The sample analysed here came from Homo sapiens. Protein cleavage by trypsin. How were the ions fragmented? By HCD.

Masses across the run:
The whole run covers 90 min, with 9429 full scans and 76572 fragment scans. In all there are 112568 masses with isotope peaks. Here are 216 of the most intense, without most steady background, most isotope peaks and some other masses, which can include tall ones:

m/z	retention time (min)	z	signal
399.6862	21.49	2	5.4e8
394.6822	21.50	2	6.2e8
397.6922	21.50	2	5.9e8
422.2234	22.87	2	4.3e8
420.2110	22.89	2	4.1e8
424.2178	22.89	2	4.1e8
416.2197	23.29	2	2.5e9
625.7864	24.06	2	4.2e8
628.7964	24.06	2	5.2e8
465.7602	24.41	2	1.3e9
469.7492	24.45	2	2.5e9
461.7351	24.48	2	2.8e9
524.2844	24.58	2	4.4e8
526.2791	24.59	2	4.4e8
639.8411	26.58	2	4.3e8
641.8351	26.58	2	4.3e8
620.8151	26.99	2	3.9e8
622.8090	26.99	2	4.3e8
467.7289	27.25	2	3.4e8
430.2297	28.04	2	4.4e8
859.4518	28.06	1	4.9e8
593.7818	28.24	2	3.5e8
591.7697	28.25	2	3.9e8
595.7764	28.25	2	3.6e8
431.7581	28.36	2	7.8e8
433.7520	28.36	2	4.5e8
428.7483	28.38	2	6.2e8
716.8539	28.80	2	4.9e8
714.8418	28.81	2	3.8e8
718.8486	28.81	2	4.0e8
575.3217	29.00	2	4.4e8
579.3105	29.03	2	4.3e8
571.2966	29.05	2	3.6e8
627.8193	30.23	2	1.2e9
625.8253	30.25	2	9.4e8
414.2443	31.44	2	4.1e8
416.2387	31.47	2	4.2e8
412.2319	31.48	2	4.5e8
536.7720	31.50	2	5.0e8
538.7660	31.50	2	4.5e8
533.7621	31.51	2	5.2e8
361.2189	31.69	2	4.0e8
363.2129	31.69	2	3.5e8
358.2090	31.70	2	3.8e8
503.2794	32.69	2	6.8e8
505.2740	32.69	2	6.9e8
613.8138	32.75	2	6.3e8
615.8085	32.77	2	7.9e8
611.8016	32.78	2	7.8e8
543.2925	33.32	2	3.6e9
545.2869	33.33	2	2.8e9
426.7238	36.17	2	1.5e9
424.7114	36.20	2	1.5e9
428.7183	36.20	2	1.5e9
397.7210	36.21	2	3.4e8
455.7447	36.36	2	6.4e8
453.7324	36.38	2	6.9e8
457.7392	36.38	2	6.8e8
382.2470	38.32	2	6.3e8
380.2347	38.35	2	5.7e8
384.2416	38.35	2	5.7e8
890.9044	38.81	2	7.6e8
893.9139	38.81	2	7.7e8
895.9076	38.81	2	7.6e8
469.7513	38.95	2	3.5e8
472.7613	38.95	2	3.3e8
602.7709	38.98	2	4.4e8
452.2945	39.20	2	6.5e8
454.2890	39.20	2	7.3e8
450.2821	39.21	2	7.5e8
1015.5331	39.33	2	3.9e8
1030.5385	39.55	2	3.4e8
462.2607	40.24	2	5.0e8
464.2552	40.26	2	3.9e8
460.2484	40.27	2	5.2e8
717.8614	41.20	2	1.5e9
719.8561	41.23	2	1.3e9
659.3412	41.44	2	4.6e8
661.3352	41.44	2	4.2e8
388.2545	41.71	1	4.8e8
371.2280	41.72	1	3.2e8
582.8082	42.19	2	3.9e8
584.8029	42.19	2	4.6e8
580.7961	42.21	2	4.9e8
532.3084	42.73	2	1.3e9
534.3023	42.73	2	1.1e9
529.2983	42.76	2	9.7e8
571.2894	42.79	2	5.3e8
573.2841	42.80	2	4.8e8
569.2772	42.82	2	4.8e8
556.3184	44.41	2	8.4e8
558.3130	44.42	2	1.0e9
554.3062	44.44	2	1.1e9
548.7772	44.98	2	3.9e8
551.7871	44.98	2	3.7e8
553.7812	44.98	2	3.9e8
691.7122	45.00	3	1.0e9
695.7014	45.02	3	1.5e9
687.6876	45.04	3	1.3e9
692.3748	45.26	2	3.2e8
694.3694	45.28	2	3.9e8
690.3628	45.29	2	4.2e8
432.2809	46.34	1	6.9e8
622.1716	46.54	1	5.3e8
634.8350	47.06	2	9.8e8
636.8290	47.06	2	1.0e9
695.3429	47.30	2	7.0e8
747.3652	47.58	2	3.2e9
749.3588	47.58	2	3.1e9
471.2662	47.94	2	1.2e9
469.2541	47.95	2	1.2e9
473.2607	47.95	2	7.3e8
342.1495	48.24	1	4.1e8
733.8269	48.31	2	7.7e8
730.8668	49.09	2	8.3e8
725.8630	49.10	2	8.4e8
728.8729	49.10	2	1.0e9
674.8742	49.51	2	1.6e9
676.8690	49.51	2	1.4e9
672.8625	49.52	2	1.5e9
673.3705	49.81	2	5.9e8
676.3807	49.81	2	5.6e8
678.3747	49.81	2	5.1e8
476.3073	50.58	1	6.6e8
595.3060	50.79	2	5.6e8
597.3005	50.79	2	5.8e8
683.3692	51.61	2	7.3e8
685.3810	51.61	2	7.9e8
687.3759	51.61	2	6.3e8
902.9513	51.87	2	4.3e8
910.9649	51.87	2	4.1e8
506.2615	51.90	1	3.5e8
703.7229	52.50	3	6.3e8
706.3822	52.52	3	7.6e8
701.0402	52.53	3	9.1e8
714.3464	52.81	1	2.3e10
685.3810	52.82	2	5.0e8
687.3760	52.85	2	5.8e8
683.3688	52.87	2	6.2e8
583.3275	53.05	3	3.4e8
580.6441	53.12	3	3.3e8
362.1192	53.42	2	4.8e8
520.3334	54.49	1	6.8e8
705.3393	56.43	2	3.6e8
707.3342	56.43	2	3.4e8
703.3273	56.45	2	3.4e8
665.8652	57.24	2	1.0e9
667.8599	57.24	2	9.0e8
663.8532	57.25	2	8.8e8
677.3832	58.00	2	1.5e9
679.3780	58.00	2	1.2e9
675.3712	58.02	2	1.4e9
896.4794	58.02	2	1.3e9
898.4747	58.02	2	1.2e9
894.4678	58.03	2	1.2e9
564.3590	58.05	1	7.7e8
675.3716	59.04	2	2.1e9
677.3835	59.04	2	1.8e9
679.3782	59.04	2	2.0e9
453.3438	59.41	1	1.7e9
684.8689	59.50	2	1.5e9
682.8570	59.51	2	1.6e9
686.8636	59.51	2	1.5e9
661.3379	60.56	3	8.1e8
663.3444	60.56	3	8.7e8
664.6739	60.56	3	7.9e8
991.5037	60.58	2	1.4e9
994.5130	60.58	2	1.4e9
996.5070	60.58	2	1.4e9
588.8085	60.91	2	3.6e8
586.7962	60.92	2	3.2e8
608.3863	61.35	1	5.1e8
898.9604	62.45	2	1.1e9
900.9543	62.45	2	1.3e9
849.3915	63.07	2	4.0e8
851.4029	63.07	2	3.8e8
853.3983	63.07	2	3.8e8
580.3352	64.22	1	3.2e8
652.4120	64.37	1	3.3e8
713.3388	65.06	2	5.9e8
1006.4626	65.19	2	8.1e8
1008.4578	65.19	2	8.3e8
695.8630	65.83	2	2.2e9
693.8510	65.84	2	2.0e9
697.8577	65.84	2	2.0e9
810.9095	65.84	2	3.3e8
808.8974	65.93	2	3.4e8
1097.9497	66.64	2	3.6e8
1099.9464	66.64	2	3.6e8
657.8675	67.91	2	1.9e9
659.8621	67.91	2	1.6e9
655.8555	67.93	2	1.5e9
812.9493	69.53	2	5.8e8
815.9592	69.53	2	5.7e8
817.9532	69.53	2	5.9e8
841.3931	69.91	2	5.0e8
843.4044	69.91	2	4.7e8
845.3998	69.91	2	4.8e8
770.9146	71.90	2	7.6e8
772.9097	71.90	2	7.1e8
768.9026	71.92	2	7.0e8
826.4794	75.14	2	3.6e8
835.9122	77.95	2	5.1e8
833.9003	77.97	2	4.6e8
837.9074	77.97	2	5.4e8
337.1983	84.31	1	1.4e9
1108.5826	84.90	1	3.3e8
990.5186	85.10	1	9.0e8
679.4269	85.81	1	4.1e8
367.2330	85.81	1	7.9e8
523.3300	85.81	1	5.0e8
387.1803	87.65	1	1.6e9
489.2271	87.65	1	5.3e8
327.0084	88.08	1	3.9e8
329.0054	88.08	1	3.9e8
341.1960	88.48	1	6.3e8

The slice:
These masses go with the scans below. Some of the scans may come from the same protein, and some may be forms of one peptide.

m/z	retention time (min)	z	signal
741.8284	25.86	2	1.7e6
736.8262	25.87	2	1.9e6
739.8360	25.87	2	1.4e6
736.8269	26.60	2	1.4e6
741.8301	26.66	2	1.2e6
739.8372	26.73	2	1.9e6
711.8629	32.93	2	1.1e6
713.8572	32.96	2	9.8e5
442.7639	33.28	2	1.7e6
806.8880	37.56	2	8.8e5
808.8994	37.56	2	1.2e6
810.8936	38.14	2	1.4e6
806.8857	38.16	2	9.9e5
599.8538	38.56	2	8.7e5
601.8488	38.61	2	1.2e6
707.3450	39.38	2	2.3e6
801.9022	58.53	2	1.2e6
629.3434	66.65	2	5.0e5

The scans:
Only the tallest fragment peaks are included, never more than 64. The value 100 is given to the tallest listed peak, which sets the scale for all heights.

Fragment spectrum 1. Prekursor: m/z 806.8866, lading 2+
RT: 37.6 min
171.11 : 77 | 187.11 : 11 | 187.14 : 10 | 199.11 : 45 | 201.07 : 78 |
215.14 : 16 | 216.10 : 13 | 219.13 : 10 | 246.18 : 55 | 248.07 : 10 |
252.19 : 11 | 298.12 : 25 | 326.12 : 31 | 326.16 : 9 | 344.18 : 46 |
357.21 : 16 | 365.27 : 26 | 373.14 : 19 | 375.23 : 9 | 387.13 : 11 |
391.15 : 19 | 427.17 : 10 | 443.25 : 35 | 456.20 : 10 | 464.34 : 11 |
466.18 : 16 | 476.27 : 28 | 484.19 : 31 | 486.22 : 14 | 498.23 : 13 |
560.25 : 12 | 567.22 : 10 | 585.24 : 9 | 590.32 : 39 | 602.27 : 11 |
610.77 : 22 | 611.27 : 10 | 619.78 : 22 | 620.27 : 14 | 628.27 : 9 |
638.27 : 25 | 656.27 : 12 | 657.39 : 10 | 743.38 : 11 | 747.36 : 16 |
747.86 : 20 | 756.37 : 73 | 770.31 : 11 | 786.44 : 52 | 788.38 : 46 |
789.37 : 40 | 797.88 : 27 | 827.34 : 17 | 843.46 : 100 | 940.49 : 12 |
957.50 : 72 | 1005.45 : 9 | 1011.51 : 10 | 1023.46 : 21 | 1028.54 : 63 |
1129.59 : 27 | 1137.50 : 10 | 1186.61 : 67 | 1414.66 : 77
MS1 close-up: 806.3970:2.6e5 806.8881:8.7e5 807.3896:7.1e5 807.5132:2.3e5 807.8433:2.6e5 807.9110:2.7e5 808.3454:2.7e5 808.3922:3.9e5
Peptide matches:
* TPC[+125.0477]GTANGPVNTEVK 0.90
Source protein: PHD finger protein 12 (PHF12, Q96QT6)
Fragment assignments:
171.11,a2
199.11,b2
216.10,NT internal
246.18,y2
298.12,PC[+125.0477]-CO internal
326.12,PC[+125.0477] internal
357.21,y3-H2O
375.23,y3
387.13,C[+125.0477]GT internal
427.17,b3
456.20,a4
466.18,b4-H2O
476.27,y4
484.19,b4
567.22,b5-H2O
585.24,b5
590.32,y5
628.27,a6
638.27,b6-H2O
656.27,b6
747.36,y14-H2O 2+
747.86,y14-NH3 2+
756.37,y14 2+
770.31,b7
786.44,y7
797.88,p-H2O 2+
827.34,b8
843.46,y8
940.49,y9-NH3
957.50,y9
1005.45,b10-H2O
1011.51,y10-NH3
1023.46,b10
1028.54,y10
1129.59,y11
1137.50,b11
1186.61,y12
1414.66,y13

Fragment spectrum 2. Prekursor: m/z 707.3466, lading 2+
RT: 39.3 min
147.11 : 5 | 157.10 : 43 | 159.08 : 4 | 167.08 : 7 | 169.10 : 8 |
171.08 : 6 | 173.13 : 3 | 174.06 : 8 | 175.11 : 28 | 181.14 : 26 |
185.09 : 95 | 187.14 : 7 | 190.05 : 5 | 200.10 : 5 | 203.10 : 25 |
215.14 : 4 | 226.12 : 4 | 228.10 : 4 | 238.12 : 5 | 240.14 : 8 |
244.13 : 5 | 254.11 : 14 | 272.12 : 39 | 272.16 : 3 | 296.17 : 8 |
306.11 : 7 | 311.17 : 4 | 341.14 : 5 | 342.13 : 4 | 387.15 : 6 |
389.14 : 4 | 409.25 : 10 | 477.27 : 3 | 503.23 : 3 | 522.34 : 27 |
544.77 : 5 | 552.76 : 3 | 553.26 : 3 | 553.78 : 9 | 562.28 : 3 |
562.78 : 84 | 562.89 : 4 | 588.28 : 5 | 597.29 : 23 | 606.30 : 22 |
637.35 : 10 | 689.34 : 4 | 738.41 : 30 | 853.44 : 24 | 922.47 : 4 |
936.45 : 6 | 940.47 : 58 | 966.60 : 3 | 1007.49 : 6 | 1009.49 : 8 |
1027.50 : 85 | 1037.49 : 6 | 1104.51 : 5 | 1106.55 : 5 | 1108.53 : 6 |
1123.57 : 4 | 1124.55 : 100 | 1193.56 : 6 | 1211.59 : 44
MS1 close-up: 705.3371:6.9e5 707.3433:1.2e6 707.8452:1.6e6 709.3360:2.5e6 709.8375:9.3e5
Peptide matches:
* TTSPSSDTDLLDR[+6.0201] 0.99
Source protein: PHD finger protein 12 (PHF12, Q96QT6)
Fragment assignments:
175.11,a2
181.14,y1
185.09,b2-H2O
203.10,b2
272.12,b3-H2O
296.17,y2
387.15,PSSD internal
409.25,y3
522.34,y4
553.78,y10-H2O 2+
562.78,y10 2+
597.29,y11-H2O 2+
606.30,y11 2+
738.41,y6
853.44,y7
940.47,y8
1009.49,y9-H2O
1027.50,y9
1106.55,y10-H2O
1124.55,y10
1211.59,y11

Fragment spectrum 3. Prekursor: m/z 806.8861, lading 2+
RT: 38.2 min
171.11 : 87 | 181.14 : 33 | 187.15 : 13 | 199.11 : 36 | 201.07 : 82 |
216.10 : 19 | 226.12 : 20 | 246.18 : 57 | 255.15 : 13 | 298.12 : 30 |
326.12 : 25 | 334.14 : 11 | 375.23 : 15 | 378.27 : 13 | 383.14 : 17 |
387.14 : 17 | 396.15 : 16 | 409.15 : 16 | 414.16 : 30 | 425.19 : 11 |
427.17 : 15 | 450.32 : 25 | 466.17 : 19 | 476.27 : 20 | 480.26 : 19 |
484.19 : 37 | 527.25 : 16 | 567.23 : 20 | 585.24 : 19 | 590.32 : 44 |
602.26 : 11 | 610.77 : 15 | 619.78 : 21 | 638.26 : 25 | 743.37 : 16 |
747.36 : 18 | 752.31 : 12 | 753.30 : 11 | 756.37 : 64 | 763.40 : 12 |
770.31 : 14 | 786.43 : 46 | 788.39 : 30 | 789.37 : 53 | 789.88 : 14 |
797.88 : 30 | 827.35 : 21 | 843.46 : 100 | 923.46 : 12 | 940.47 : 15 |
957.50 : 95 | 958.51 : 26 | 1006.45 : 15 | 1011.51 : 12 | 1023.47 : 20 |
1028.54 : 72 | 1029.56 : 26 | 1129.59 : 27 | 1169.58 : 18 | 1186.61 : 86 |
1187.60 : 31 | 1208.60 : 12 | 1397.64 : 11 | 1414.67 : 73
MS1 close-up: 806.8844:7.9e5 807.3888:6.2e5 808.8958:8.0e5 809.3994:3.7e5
The same precursor as scan 1. The peaks in common include that scan's y7, y8, y9, y10, y11, y12, y13 and y14 2+.
Peptide matches:
* TPC[+125.0477]GTANGPVNTEVK 0.90
Source protein: PHD finger protein 12 (PHF12, Q96QT6)
Fragment assignments:
171.11,a2
199.11,b2
216.10,NT internal
246.18,y2
298.12,PC[+125.0477]-CO internal
326.12,PC[+125.0477] internal
375.23,y3
383.14,PC[+125.0477]G internal
387.14,C[+125.0477]GT internal
409.15,b3-H2O
427.17,b3
466.17,b4-H2O
476.27,y4
484.19,b4
567.23,b5-H2O
585.24,b5
590.32,y5
638.26,b6-H2O
747.36,y14-H2O 2+
752.31,b7-H2O
753.30,b7-NH3
756.37,y14 2+
770.31,b7
786.43,y7
797.88,p-H2O 2+
827.35,b8
843.46,y8
940.47,y9-NH3
957.50,y9
1006.45,b10-NH3
1011.51,y10-NH3
1023.47,b10
1028.54,y10
1129.59,y11
1169.58,y12-NH3
1186.61,y12
1397.64,y13-NH3
1414.67,y13

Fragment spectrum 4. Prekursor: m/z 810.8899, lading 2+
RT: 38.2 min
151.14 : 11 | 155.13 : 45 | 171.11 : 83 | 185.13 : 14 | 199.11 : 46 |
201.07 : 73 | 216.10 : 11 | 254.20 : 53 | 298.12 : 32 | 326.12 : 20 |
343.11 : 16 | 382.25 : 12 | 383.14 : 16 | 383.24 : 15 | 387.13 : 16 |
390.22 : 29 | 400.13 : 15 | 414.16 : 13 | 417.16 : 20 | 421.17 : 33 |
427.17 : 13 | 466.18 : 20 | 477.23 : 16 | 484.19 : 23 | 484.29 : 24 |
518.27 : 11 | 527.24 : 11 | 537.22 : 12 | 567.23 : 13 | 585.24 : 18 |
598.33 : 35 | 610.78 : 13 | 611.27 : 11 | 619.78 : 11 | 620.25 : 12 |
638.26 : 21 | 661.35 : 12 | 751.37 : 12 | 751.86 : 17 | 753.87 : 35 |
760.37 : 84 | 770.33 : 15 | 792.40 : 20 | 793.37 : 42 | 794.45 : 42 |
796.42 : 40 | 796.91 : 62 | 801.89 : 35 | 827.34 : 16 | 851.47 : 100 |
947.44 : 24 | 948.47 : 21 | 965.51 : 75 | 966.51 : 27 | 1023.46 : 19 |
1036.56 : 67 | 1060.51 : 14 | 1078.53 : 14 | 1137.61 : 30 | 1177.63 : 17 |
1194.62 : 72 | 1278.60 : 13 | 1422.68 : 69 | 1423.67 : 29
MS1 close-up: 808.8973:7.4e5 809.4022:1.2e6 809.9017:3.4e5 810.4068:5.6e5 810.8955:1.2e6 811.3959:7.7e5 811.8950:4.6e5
Relative to scan 1, this peptide measures about 8.01 Da heavier. The peaks in common include scan 1's b2, b3, b4, b5, b7, b8 and b10. Moved by the same mass: that scan's y3 to 383.24, y4 to 484.29, y5 to 598.33, y7 to 794.45, y8 to 851.47.
Peptide matches:
* TPC[+125.0477]GTANGPVNTEVK[+8.0142] 0.90
Source protein: PHD finger protein 12 (PHF12, Q96QT6)
Fragment assignments:
155.13,y1
171.11,a2
199.11,b2
216.10,NT internal
254.20,y2
298.12,PC[+125.0477]-CO internal
326.12,PC[+125.0477] internal
383.14,PC[+125.0477]G internal
383.24,y3
387.13,C[+125.0477]GT internal
427.17,b3
466.18,b4-H2O
484.19,b4
484.29,y4
567.23,b5-H2O
585.24,b5
598.33,y5
638.26,b6-H2O
751.37,y14-H2O 2+
751.86,y14-NH3 2+
760.37,y14 2+
770.33,b7
794.45,y7
801.89,p-H2O 2+
827.34,b8
851.47,y8
965.51,y9
1023.46,b10
1036.56,y10
1137.61,y11
1194.62,y12
1422.68,y13

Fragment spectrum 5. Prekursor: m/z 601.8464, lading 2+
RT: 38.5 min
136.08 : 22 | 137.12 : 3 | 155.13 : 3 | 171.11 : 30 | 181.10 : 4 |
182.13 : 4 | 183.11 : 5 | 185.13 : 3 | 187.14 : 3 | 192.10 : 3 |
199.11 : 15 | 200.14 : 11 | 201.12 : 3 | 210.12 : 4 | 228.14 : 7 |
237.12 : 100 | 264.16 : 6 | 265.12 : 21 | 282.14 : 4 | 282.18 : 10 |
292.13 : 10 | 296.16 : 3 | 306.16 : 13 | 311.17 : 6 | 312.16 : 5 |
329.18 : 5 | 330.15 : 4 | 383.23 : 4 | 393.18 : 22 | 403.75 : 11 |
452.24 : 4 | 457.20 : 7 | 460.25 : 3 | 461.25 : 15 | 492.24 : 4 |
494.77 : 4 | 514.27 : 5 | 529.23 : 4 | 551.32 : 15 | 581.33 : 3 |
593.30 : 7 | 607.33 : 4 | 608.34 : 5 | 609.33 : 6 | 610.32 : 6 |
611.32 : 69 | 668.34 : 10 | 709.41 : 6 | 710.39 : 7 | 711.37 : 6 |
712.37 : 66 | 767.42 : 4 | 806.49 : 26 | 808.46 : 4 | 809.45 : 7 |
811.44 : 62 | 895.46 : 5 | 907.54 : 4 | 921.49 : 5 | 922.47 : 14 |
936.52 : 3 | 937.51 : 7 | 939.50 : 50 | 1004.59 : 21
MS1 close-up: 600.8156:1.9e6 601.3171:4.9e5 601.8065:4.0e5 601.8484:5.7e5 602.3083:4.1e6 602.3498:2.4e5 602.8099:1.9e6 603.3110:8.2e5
Peptide matches:
* TPPTPPSSIVAK[+8.0142] 0.60
Source protein: PHD finger protein 12 (PHF12, Q96QT6), if the peptide is right
Fragment assignments:
137.12,y1-H2O
155.13,y1
171.11,a2
181.10,b2-H2O
199.11,b2
296.16,b3
403.75,y8 2+
551.32,y11 2+
806.49,y8
907.54,y9
1004.59,y10

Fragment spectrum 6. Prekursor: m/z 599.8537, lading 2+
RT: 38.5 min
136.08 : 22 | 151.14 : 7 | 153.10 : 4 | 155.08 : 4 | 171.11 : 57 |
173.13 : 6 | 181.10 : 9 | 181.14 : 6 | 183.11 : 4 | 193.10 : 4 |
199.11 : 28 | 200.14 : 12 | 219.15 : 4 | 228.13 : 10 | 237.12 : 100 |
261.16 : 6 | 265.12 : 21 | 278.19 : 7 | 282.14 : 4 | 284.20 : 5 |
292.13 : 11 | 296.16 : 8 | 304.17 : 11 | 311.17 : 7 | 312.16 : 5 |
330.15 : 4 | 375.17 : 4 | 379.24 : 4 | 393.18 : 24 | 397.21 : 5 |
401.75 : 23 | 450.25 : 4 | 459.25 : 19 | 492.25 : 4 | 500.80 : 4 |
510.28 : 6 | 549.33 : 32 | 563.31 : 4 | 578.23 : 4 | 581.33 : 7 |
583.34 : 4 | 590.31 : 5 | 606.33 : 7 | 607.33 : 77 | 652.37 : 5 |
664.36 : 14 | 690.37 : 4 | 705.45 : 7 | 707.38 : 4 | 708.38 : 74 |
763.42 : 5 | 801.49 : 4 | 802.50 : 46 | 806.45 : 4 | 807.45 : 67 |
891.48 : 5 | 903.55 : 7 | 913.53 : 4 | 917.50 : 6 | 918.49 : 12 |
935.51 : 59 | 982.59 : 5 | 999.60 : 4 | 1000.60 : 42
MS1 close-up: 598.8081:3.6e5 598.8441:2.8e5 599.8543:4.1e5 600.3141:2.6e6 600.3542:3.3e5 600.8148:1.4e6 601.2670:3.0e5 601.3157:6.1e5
Peptide matches:
* TPPTPPSSIVAK[+4.0251] 0.99
Source protein: PHD finger protein 12 (PHF12, Q96QT6)
Fragment assignments:
151.14,y1
171.11,a2
181.10,b2-H2O
199.11,b2
282.14,PPS internal
284.20,IVA internal
296.16,b3
397.21,b4
401.75,y8 2+
500.80,y10 2+
549.33,y11 2+
581.33,PPSSIV internal
705.45,y7
802.50,y8
903.55,y9
982.59,y10-H2O
1000.60,y10

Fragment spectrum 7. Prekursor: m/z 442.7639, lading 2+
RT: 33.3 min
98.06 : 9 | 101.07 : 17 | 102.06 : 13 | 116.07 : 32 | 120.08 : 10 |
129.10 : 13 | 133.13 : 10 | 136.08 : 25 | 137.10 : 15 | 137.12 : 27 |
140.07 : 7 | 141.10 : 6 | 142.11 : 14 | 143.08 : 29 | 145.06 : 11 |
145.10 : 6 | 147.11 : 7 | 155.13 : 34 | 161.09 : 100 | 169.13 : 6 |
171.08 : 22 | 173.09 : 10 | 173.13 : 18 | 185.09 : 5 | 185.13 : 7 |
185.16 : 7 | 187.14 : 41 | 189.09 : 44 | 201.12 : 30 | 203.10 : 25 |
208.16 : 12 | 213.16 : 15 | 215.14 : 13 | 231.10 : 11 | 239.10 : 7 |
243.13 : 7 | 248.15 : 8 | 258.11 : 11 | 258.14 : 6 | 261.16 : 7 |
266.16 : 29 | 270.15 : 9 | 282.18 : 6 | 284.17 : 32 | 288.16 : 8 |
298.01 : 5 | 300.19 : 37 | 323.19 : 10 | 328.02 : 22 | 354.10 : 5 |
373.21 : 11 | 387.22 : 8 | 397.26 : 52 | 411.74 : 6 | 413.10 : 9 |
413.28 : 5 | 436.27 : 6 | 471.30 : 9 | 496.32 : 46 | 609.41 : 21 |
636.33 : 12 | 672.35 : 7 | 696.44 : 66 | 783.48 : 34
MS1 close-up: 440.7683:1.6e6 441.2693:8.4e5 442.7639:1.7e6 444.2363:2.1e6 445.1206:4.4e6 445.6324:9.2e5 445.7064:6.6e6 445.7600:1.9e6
Peptide matches:
* TSSLVLEK[+8.0142] 0.99
Source protein: Testis-expressed protein 2 (TEX2, Q8IWB9)
Fragment assignments:
102.06,imm E
137.12,y1-H2O
155.13,y1
161.09,a2
171.08,b2-H2O
173.13,SL-CO internal
185.16,LV-CO internal
189.09,b2
201.12,SL internal
213.16,LV internal
215.14,LE-CO internal
243.13,LE internal
258.11,b3-H2O
266.16,y2-H2O
270.15,SSL-H2O internal
282.18,SLV-H2O internal
284.17,y2
288.16,SSL internal
300.19,SLV internal
387.22,SSLV internal
397.26,y3
413.28,SLVL internal
496.32,y4
609.41,y5
696.44,y6
783.48,y7

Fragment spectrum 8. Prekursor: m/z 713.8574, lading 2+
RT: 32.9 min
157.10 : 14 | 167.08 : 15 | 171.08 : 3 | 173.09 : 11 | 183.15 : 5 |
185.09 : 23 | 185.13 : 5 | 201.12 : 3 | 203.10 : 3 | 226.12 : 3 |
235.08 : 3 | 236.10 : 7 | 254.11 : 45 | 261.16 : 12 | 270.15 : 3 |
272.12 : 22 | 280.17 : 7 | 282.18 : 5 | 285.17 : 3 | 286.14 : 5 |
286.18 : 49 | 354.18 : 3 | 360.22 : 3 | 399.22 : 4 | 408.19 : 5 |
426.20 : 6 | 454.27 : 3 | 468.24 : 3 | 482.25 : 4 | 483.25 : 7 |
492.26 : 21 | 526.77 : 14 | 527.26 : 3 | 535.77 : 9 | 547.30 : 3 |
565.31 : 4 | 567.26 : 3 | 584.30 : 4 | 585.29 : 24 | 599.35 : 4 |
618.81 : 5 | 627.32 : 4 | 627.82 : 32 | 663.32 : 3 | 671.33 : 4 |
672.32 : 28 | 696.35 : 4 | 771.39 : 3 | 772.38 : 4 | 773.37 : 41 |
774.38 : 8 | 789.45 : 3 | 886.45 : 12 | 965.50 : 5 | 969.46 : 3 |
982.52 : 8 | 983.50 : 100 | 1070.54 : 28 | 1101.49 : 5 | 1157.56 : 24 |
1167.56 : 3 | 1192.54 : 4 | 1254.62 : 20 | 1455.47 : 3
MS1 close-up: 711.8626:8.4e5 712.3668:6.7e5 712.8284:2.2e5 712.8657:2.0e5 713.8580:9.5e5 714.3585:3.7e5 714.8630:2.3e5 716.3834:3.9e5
Peptide matches:
* TAPSSPLTSPSDTR[+10.0083] 0.99
Source protein: Testis-expressed protein 2 (TEX2, Q8IWB9)
Fragment assignments:
157.10,PS-CO internal
167.08,PS-H2O internal
173.09,b2
185.09,PS internal
185.13,y1
254.11,PSS-H2O internal
270.15,b3
272.12,PSS internal
286.14,TSP internal
286.18,y2
399.22,SPLT internal
426.20,b5-H2O
483.25,y9-H2O 2+
492.26,y9 2+
526.77,y10-H2O 2+
527.26,y10-NH3 2+
535.77,y10 2+
585.29,y5
618.81,y12-H2O 2+
627.82,y12 2+
663.32,y13 2+
672.32,y6
773.37,y7
886.45,y8
965.50,y9-H2O
983.50,y9
1070.54,y10
1157.56,y11
1254.62,y12

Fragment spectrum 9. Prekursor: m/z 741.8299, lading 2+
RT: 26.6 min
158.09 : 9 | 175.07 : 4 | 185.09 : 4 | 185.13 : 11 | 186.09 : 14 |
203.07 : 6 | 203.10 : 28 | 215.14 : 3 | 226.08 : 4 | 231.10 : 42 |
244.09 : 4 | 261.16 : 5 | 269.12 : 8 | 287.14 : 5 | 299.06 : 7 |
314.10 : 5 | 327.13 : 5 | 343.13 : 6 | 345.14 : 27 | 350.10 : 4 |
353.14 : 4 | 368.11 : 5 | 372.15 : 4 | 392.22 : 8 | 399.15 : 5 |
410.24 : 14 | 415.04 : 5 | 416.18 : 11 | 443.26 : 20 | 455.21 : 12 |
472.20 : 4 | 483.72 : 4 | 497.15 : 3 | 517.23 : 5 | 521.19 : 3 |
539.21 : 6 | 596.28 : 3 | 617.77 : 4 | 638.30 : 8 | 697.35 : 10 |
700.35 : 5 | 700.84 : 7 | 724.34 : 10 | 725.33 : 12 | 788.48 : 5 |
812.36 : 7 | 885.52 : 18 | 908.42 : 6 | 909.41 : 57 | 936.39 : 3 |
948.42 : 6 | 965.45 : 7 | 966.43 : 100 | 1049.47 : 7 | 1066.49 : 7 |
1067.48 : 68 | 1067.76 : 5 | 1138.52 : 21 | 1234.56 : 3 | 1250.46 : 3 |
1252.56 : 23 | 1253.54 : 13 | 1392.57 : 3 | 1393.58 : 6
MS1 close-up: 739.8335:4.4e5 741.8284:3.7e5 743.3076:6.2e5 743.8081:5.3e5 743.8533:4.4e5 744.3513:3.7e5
Peptide matches:
* TENATGPSSC[+125.0477]PQR[+10.0083] 0.90
Source protein: PHD finger protein 12 (PHF12, Q96QT6)
Fragment assignments:
158.09,NA-CO internal
175.07,SS internal
185.09,PS internal
185.13,y1
186.09,NA internal
203.10,a2
226.08,EN-H2O internal
231.10,b2
244.09,EN internal
269.12,NAT-H2O internal
287.14,NAT internal
327.13,b3-H2O
345.14,b3
399.15,b4-NH3
410.24,y3
416.18,b4
455.21,y7 2+
483.72,y8 2+
517.23,b5
617.77,y11-H2O 2+
638.30,y4
725.33,y5
812.36,y6
909.41,y7
948.42,y8-H2O
966.43,y8
1049.47,y9-H2O
1067.48,y9
1138.52,y10
1234.56,y11-H2O
1252.56,y11

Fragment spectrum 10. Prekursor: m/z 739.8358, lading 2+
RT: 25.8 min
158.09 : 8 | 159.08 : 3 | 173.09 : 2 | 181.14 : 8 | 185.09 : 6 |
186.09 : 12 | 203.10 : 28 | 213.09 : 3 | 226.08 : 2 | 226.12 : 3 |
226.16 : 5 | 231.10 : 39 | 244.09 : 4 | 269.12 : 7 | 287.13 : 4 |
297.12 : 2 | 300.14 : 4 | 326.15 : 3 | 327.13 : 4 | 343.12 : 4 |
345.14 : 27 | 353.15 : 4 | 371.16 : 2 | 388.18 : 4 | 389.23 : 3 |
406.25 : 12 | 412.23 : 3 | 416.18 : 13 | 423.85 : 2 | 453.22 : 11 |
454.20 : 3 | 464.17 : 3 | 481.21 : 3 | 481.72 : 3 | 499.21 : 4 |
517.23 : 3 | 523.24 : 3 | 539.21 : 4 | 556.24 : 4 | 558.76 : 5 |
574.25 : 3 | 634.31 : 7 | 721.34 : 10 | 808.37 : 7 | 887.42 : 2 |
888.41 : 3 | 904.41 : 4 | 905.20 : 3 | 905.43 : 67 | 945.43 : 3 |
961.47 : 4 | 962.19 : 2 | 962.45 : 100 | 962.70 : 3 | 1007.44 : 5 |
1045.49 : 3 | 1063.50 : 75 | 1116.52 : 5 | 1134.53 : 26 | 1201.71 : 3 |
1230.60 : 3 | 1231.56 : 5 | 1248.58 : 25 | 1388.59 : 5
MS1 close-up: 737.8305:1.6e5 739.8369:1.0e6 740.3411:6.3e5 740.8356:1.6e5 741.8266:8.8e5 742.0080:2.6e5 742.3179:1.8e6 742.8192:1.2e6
Relative to scan 9, the neutral mass is about 3.99 Da lighter. Recurring here: scan 9's b2, b3, b4 and b5. Moved by the same mass: that scan's y1 to 181.14, y3 to 406.25, y4 to 634.31, y5 to 721.34, y6 to 808.37.
Peptide matches:
* TENATGPSSC[+125.0477]PQR[+6.0201] 0.90
Source protein: PHD finger protein 12 (PHF12, Q96QT6)
Fragment assignments:
158.09,NA-CO internal
159.08,TG internal
173.09,AT internal
181.14,y1
185.09,PS internal
186.09,NA internal
203.10,a2
213.09,b2-H2O
226.08,EN-H2O internal
226.12,PQ internal
231.10,b2
244.09,EN internal
269.12,NAT-H2O internal
287.13,NAT internal
327.13,b3-H2O
345.14,b3
388.18,a4
389.23,y3-NH3
406.25,y3
416.18,b4
453.22,y7 2+
481.72,y8 2+
499.21,b5-H2O
517.23,b5
523.24,y9-H2O 2+
556.24,b6-H2O
558.76,y10-H2O 2+
574.25,b6
634.31,y4
721.34,y5
808.37,y6
887.42,y7-H2O
905.43,y7
945.43,y8-NH3
962.45,y8
1045.49,y9-H2O
1063.50,y9
1116.52,y10-H2O
1134.53,y10
1231.56,y11-NH3
1248.58,y11

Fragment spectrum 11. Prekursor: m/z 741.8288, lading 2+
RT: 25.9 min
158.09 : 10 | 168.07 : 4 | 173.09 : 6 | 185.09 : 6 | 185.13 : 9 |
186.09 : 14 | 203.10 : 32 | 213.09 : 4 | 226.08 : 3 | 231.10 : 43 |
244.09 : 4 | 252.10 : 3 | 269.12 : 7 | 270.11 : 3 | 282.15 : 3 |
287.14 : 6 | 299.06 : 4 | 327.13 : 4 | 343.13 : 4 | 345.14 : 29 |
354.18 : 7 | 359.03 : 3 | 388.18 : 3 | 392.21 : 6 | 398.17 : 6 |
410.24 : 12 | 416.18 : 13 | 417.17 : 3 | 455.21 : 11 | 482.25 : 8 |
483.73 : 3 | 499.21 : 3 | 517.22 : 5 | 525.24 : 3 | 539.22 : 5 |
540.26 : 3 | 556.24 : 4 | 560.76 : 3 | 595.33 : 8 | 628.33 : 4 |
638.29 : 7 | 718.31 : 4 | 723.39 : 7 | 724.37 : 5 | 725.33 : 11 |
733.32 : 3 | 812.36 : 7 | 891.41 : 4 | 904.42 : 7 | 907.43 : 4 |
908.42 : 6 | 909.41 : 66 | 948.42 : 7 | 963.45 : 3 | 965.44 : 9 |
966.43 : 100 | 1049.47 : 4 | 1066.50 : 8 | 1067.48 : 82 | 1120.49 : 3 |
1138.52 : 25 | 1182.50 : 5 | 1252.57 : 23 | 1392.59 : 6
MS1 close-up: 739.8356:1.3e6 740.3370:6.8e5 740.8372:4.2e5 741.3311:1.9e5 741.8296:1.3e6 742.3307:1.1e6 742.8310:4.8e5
The same precursor as scan 9. The peaks in common include that scan's y6, y7, y7 2+, y8, y8 2+, y9, y10 and y11.
Peptide matches:
* TENATGPSSC[+125.0477]PQR[+10.0083] 0.90
Source protein: PHD finger protein 12 (PHF12, Q96QT6)
Fragment assignments:
158.09,NA-CO internal
173.09,AT internal
185.09,PS internal
185.13,y1
186.09,NA internal
203.10,a2
213.09,b2-H2O
226.08,EN-H2O internal
231.10,b2
244.09,EN internal
269.12,NAT-H2O internal
287.14,NAT internal
327.13,b3-H2O
345.14,b3
388.18,a4
398.17,b4-H2O
410.24,y3
416.18,b4
455.21,y7 2+
483.73,y8 2+
499.21,b5-H2O
517.22,b5
525.24,y9-H2O 2+
556.24,b6-H2O
560.76,y10-H2O 2+
638.29,y4
725.33,y5
812.36,y6
891.41,y7-H2O
909.41,y7
948.42,y8-H2O
966.43,y8
1049.47,y9-H2O
1067.48,y9
1138.52,y10
1252.57,y11

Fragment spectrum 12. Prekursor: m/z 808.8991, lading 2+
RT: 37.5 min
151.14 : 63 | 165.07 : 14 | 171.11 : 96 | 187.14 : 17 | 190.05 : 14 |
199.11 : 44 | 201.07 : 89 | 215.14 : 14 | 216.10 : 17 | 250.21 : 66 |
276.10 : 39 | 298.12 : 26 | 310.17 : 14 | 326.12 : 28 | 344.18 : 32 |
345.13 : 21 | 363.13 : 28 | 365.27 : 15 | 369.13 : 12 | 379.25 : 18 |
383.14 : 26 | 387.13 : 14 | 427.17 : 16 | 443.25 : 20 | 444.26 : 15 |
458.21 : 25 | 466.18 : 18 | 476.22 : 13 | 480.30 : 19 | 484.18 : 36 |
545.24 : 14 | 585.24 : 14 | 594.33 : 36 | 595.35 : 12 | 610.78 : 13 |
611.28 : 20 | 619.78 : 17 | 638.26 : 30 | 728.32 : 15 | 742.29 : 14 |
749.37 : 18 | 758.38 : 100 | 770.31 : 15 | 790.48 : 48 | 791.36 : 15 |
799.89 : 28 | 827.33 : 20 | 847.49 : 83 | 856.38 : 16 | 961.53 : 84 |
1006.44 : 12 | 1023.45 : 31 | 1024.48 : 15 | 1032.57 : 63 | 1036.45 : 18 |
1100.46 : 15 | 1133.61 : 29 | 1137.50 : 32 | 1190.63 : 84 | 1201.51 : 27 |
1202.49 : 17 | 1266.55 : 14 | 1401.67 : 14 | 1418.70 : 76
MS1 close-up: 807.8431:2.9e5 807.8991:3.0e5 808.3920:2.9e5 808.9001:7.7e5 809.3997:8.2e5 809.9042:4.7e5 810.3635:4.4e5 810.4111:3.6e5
Relative to scan 1, the neutral mass is about 4.02 Da heavier. Recurring here: scan 1's b2, b3, b4, b5, b7, b8, b10 and b11. Moved by the same mass: that scan's y2 to 250.21, y3 to 379.25, y4 to 480.30, y5 to 594.33, y8 to 847.49.
Peptide matches:
* TPC[+125.0477]GTANGPVNTEVK[+4.0251] 0.90
Source protein: PHD finger protein 12 (PHF12, Q96QT6)
Fragment assignments:
151.14,y1
171.11,a2
199.11,b2
216.10,NT internal
250.21,y2
298.12,PC[+125.0477]-CO internal
326.12,PC[+125.0477] internal
379.25,y3
383.14,PC[+125.0477]G internal
387.13,C[+125.0477]GT internal
427.17,b3
466.18,b4-H2O
480.30,y4
484.18,b4
585.24,b5
594.33,y5
638.26,b6-H2O
749.37,y14-H2O 2+
758.38,y14 2+
770.31,b7
799.89,p-H2O 2+
827.33,b8
847.49,y8
961.53,y9
1006.44,b10-NH3
1023.45,b10
1032.57,y10
1133.61,y11
1137.50,b11
1190.63,y12
1401.67,y13-NH3
1418.70,y13

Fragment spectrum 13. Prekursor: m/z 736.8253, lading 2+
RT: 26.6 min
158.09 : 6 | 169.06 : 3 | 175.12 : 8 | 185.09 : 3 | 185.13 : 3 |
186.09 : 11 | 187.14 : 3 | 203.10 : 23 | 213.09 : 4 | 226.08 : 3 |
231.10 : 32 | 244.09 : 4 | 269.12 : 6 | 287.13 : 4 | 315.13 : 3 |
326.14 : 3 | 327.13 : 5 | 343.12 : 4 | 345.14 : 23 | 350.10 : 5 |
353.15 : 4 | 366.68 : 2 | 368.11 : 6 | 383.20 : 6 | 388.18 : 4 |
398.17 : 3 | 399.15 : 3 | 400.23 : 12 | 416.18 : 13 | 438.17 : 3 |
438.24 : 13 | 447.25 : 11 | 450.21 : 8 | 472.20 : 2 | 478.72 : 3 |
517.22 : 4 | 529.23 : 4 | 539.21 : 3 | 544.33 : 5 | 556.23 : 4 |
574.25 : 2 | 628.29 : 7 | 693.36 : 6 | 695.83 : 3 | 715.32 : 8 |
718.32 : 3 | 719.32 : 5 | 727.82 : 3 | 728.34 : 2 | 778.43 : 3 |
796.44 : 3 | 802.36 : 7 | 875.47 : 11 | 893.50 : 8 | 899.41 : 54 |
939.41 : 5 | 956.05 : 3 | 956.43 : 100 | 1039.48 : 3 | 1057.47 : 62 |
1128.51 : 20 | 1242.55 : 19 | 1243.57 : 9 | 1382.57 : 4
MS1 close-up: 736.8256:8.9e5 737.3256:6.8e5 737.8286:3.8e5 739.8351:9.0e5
Compared with scan 10, the neutral mass is about 6.02 Da lighter. The peaks in common include that scan's b2, b3, b4, b5 and b6. Shifted by that mass: that scan's y1 to 175.12, y3 to 400.23, y4 to 628.29, y5 to 715.32, y6 to 802.36.
Peptide matches:
* TENATGPSSC[+125.0477]PQR 0.90
Source protein: PHD finger protein 12 (PHF12, Q96QT6)
Fragment assignments:
158.09,y1-NH3
175.12,y1
185.09,PS internal
186.09,NA internal
203.10,a2
213.09,b2-H2O
226.08,EN-H2O internal
231.10,b2
244.09,EN internal
269.12,NAT-H2O internal
287.13,NAT internal
315.13,ENA internal
327.13,b3-H2O
345.14,b3
383.20,y3-NH3
388.18,a4
398.17,b4-H2O
399.15,b4-NH3
400.23,y3
416.18,b4
450.21,y7 2+
478.72,y8 2+
517.22,b5
556.23,b6-H2O
574.25,b6
628.29,y4
715.32,y5
727.82,p-H2O 2+
802.36,y6
899.41,y7
939.41,y8-NH3
956.43,y8
1057.47,y9
1128.51,y10
1242.55,y11

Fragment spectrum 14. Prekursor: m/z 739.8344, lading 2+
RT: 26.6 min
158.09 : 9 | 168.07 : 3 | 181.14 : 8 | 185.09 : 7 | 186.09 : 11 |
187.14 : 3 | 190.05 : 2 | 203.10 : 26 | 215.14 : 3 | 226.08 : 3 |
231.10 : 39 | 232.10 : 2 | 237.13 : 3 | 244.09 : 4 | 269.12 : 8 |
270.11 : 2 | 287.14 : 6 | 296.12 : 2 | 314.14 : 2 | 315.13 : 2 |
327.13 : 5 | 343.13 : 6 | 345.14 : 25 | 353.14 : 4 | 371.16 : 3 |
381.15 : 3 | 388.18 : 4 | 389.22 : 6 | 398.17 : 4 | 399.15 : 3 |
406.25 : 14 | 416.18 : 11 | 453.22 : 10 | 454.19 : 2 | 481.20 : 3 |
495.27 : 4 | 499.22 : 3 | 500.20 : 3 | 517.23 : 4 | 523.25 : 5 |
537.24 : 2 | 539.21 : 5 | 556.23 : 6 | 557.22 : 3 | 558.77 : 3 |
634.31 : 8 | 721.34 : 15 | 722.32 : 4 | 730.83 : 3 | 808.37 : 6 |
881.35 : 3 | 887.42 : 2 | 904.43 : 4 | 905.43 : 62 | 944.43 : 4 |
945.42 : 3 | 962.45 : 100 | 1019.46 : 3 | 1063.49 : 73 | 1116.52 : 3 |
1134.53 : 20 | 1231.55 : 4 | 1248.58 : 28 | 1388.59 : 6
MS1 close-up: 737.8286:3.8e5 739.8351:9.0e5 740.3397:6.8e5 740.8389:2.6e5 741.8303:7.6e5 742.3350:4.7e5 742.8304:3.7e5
Same precursor as scan 10. Recurring here: scan 10's y5, y6, y7, y7 2+, y8, y9, y10 and y11.
Peptide matches:
* TENATGPSSC[+125.0477]PQR[+6.0201] 0.90
Source protein: PHD finger protein 12 (PHF12, Q96QT6)
Fragment assignments:
158.09,NA-CO internal
181.14,y1
185.09,PS internal
186.09,NA internal
203.10,a2
226.08,EN-H2O internal
231.10,b2
244.09,EN internal
269.12,NAT-H2O internal
287.14,NAT internal
315.13,ENA internal
327.13,b3-H2O
345.14,b3
388.18,a4
389.22,y3-NH3
398.17,b4-H2O
399.15,b4-NH3
406.25,y3
416.18,b4
453.22,y7 2+
499.22,b5-H2O
500.20,b5-NH3
517.23,b5
523.25,y9-H2O 2+
556.23,b6-H2O
557.22,b6-NH3
558.77,y10-H2O 2+
634.31,y4
721.34,y5
730.83,p-H2O 2+
808.37,y6
887.42,y7-H2O
905.43,y7
944.43,y8-H2O
945.42,y8-NH3
962.45,y8
1063.49,y9
1116.52,y10-H2O
1134.53,y10
1231.55,y11-NH3
1248.58,y11

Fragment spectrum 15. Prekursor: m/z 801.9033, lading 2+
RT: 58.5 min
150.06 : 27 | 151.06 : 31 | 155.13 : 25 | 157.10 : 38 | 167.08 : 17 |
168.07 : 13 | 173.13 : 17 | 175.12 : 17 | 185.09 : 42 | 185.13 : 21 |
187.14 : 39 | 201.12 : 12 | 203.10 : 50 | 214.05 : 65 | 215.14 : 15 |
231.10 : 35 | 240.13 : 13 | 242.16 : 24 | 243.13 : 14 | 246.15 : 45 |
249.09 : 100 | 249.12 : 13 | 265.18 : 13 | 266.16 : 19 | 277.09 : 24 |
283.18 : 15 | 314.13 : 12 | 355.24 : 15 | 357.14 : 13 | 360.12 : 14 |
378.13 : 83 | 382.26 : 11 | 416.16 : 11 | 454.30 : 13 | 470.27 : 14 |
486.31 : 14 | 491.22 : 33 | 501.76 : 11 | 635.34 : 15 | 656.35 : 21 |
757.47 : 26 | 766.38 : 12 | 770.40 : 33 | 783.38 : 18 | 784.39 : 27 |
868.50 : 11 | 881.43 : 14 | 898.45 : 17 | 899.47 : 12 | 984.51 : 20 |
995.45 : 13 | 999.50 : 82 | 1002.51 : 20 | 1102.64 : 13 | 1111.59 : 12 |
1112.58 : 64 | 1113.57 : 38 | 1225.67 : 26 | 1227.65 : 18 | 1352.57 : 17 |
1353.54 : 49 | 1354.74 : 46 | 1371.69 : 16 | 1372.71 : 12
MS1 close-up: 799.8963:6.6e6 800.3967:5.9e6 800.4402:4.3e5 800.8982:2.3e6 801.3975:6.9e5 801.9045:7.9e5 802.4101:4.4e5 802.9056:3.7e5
Peptide matches:
* TM[+15.9949]ELLTQNWDLSK[+8.0142] 0.99
Source protein: Abnormal spindle-like microcephaly-associated protein (ASPM, Q8IZT6)
Fragment assignments:
155.13,y1
185.09,b2-CH4SO
242.16,y2
249.09,b2
314.13,b3-CH4SO
355.24,y3
360.12,b3-H2O
378.13,b3
416.16,NWD internal
470.27,y4
491.22,b4
656.35,y5
770.40,y6
881.43,y7-NH3
898.45,y7
999.50,y8
1112.58,y9
1225.67,y10

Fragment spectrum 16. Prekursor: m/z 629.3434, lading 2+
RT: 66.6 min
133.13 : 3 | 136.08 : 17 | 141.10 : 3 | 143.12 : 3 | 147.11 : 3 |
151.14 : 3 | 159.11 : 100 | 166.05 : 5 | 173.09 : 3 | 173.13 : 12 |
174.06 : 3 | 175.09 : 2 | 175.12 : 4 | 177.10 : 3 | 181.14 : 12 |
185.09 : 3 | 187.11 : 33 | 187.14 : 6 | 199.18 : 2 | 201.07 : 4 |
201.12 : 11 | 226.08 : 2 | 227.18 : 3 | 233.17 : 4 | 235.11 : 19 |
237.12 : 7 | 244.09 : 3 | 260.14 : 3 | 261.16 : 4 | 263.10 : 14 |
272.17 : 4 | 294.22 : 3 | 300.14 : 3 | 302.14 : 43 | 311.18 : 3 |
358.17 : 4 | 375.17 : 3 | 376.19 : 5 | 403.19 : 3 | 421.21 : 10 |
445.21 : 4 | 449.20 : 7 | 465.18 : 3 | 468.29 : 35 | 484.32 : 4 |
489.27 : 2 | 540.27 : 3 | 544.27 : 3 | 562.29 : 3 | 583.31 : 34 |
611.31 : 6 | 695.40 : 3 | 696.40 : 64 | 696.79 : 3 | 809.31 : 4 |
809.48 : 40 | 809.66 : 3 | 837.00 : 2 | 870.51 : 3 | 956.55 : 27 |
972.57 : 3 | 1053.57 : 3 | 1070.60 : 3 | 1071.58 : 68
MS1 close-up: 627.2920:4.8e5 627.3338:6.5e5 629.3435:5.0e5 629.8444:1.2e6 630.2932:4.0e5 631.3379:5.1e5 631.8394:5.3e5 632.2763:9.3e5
Peptide matches:
* SVDFLLDSSLR[+6.0201] 0.99
Source protein: Mitochondrial fission process protein 1 (MTFP1, Q9UDX5)
Fragment assignments:
159.11,a2
173.13,SL-CO internal
181.14,y1
187.11,b2
199.18,LL-CO internal
201.12,SL internal
227.18,LL internal
233.17,FL-CO internal
235.11,DF-CO internal
261.16,FL internal
263.10,DF internal
294.22,y2
302.14,b3
376.19,DFL internal
421.21,a4
449.20,b4
468.29,y4
544.27,b5-H2O
562.29,b5
583.31,y5
696.40,y6
809.48,y7
956.55,y8
1053.57,y9-H2O
1071.58,y9

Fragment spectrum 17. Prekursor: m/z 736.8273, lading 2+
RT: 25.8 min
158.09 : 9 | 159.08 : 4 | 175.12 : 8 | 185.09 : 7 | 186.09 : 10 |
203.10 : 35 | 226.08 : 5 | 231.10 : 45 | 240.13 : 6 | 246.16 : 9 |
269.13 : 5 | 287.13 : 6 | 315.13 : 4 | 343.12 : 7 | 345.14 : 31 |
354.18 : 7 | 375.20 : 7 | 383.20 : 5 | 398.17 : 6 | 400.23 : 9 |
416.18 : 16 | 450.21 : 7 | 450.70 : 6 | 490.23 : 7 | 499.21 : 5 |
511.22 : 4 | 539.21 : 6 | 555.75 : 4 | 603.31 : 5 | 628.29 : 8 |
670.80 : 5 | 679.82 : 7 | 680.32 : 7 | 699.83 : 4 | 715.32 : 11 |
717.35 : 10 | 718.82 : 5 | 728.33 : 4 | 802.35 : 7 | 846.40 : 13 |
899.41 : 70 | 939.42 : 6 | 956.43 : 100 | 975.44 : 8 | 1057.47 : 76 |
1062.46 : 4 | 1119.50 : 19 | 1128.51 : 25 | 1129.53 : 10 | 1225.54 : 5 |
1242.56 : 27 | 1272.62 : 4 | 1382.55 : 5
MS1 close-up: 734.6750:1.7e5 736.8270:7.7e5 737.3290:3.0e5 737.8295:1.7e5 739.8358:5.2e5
The same precursor as scan 13. Shared peaks include that scan's y5, y6, y7, y7 2+, y8, y9, y10 and y11.
Peptide matches:
* TENATGPSSC[+125.0477]PQR 0.90
Source protein: PHD finger protein 12 (PHF12, Q96QT6)
Fragment assignments:
158.09,y1-NH3
159.08,TG internal
175.12,y1
185.09,PS internal
186.09,NA internal
203.10,a2
231.10,b2
269.13,NAT-H2O internal
287.13,NAT internal
315.13,ENA internal
345.14,b3
383.20,y3-NH3
398.17,b4-H2O
400.23,y3
416.18,b4
450.21,y7 2+
499.21,b5-H2O
555.75,y10-H2O 2+
628.29,y4
715.32,y5
802.35,y6
899.41,y7
956.43,y8
1057.47,y9
1128.51,y10
1225.54,y11-NH3
1242.56,y11

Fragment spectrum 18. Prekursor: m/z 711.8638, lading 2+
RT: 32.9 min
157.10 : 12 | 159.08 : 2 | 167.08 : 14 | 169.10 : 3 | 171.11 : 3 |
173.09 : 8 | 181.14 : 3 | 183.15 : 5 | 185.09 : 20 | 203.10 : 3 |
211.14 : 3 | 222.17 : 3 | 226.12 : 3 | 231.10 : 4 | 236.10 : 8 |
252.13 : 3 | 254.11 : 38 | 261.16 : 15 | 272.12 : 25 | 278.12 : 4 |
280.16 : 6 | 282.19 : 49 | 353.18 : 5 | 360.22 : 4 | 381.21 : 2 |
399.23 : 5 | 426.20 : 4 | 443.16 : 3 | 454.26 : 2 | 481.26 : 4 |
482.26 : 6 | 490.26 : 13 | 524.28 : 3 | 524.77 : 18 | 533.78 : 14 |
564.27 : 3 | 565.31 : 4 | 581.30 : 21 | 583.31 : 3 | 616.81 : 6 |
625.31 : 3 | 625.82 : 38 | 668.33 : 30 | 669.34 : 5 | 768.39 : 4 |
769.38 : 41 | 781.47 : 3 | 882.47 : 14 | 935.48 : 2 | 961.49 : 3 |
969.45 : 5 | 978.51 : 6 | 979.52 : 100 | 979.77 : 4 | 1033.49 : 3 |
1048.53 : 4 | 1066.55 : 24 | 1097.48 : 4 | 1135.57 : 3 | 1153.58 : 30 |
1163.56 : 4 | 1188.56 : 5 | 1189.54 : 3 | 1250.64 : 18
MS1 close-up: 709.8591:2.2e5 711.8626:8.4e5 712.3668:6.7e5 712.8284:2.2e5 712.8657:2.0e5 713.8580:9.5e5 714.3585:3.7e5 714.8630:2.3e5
Against scan 8, the neutral mass is about 3.99 Da lighter. The peaks in common include scan 8's b2. Shifted by that mass: that scan's y1 to 181.14, y2 to 282.19, y5 to 581.30, y6 to 668.33, y7 to 769.38.
Peptide matches:
* TAPSSPLTSPSDTR[+6.0201] 0.99
Source protein: Testis-expressed protein 2 (TEX2, Q8IWB9)
Fragment assignments:
157.10,PS-CO internal
167.08,PS-H2O internal
169.10,AP internal
173.09,b2
181.14,y1
183.15,PL-CO internal
185.09,PS internal
211.14,PL internal
252.13,b3-H2O
254.11,PSS-H2O internal
272.12,PSS internal
282.19,y2
399.23,SPLT internal
426.20,b5-H2O
481.26,y9-H2O 2+
482.26,PSSPL internal
490.26,y9 2+
524.77,y10-H2O 2+
533.78,y10 2+
564.27,y5-NH3
581.30,y5
583.31,PSSPLT internal
616.81,y12-H2O 2+
625.82,y12 2+
668.33,y6
769.38,y7
882.47,y8
979.52,y9
1048.53,y10-H2O
1066.55,y10
1135.57,y11-H2O
1153.58,y11
1250.64,y12

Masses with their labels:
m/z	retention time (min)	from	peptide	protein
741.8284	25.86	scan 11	TENATGPSSC[+125.0477]PQR[+10.0083]	PHF12
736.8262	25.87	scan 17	TENATGPSSC[+125.0477]PQR	PHF12
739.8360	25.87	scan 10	TENATGPSSC[+125.0477]PQR[+6.0201]	PHF12
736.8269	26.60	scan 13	TENATGPSSC[+125.0477]PQR	PHF12
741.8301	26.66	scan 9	TENATGPSSC[+125.0477]PQR[+10.0083]	PHF12
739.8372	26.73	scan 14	TENATGPSSC[+125.0477]PQR[+6.0201]	PHF12
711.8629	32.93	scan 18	TAPSSPLTSPSDTR[+6.0201]	TEX2
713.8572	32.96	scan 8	TAPSSPLTSPSDTR[+10.0083]	TEX2
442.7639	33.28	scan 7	TSSLVLEK[+8.0142]	TEX2
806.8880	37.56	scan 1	TPC[+125.0477]GTANGPVNTEVK	PHF12
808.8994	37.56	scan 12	TPC[+125.0477]GTANGPVNTEVK[+4.0251]	PHF12
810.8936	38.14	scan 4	TPC[+125.0477]GTANGPVNTEVK[+8.0142]	PHF12
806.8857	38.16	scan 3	TPC[+125.0477]GTANGPVNTEVK	PHF12
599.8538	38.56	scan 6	TPPTPPSSIVAK[+4.0251]	PHF12
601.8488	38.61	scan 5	TPPTPPSSIVAK[+8.0142] (uncertain)	PHF12, if the peptide is right
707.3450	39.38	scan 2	TTSPSSDTDLLDR[+6.0201]	PHF12
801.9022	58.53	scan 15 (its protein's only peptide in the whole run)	TM[+15.9949]ELLTQNWDLSK[+8.0142]	ASPM (rests on one peptide)
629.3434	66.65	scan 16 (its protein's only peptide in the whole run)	SVDFLLDSSLR[+6.0201]	MTFP1 (rests on one peptide)

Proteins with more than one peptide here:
- Scans 1, 2, 3, 4, 6, 9, 10, 11, 12, 13, 14 and 17: 4 peptides of PHD finger protein 12 (PHF12, Q96QT6). These scans cover residues 129-141, 532-546, 604-616 and 877-888 of its 1004 residues. Scan 5 may belong here too.
- Scans 7, 8 and 18: 2 peptides of Testis-expressed protein 2 (TEX2, Q8IWB9). These scans cover residues 262-275 and 397-404 of its 1127 residues.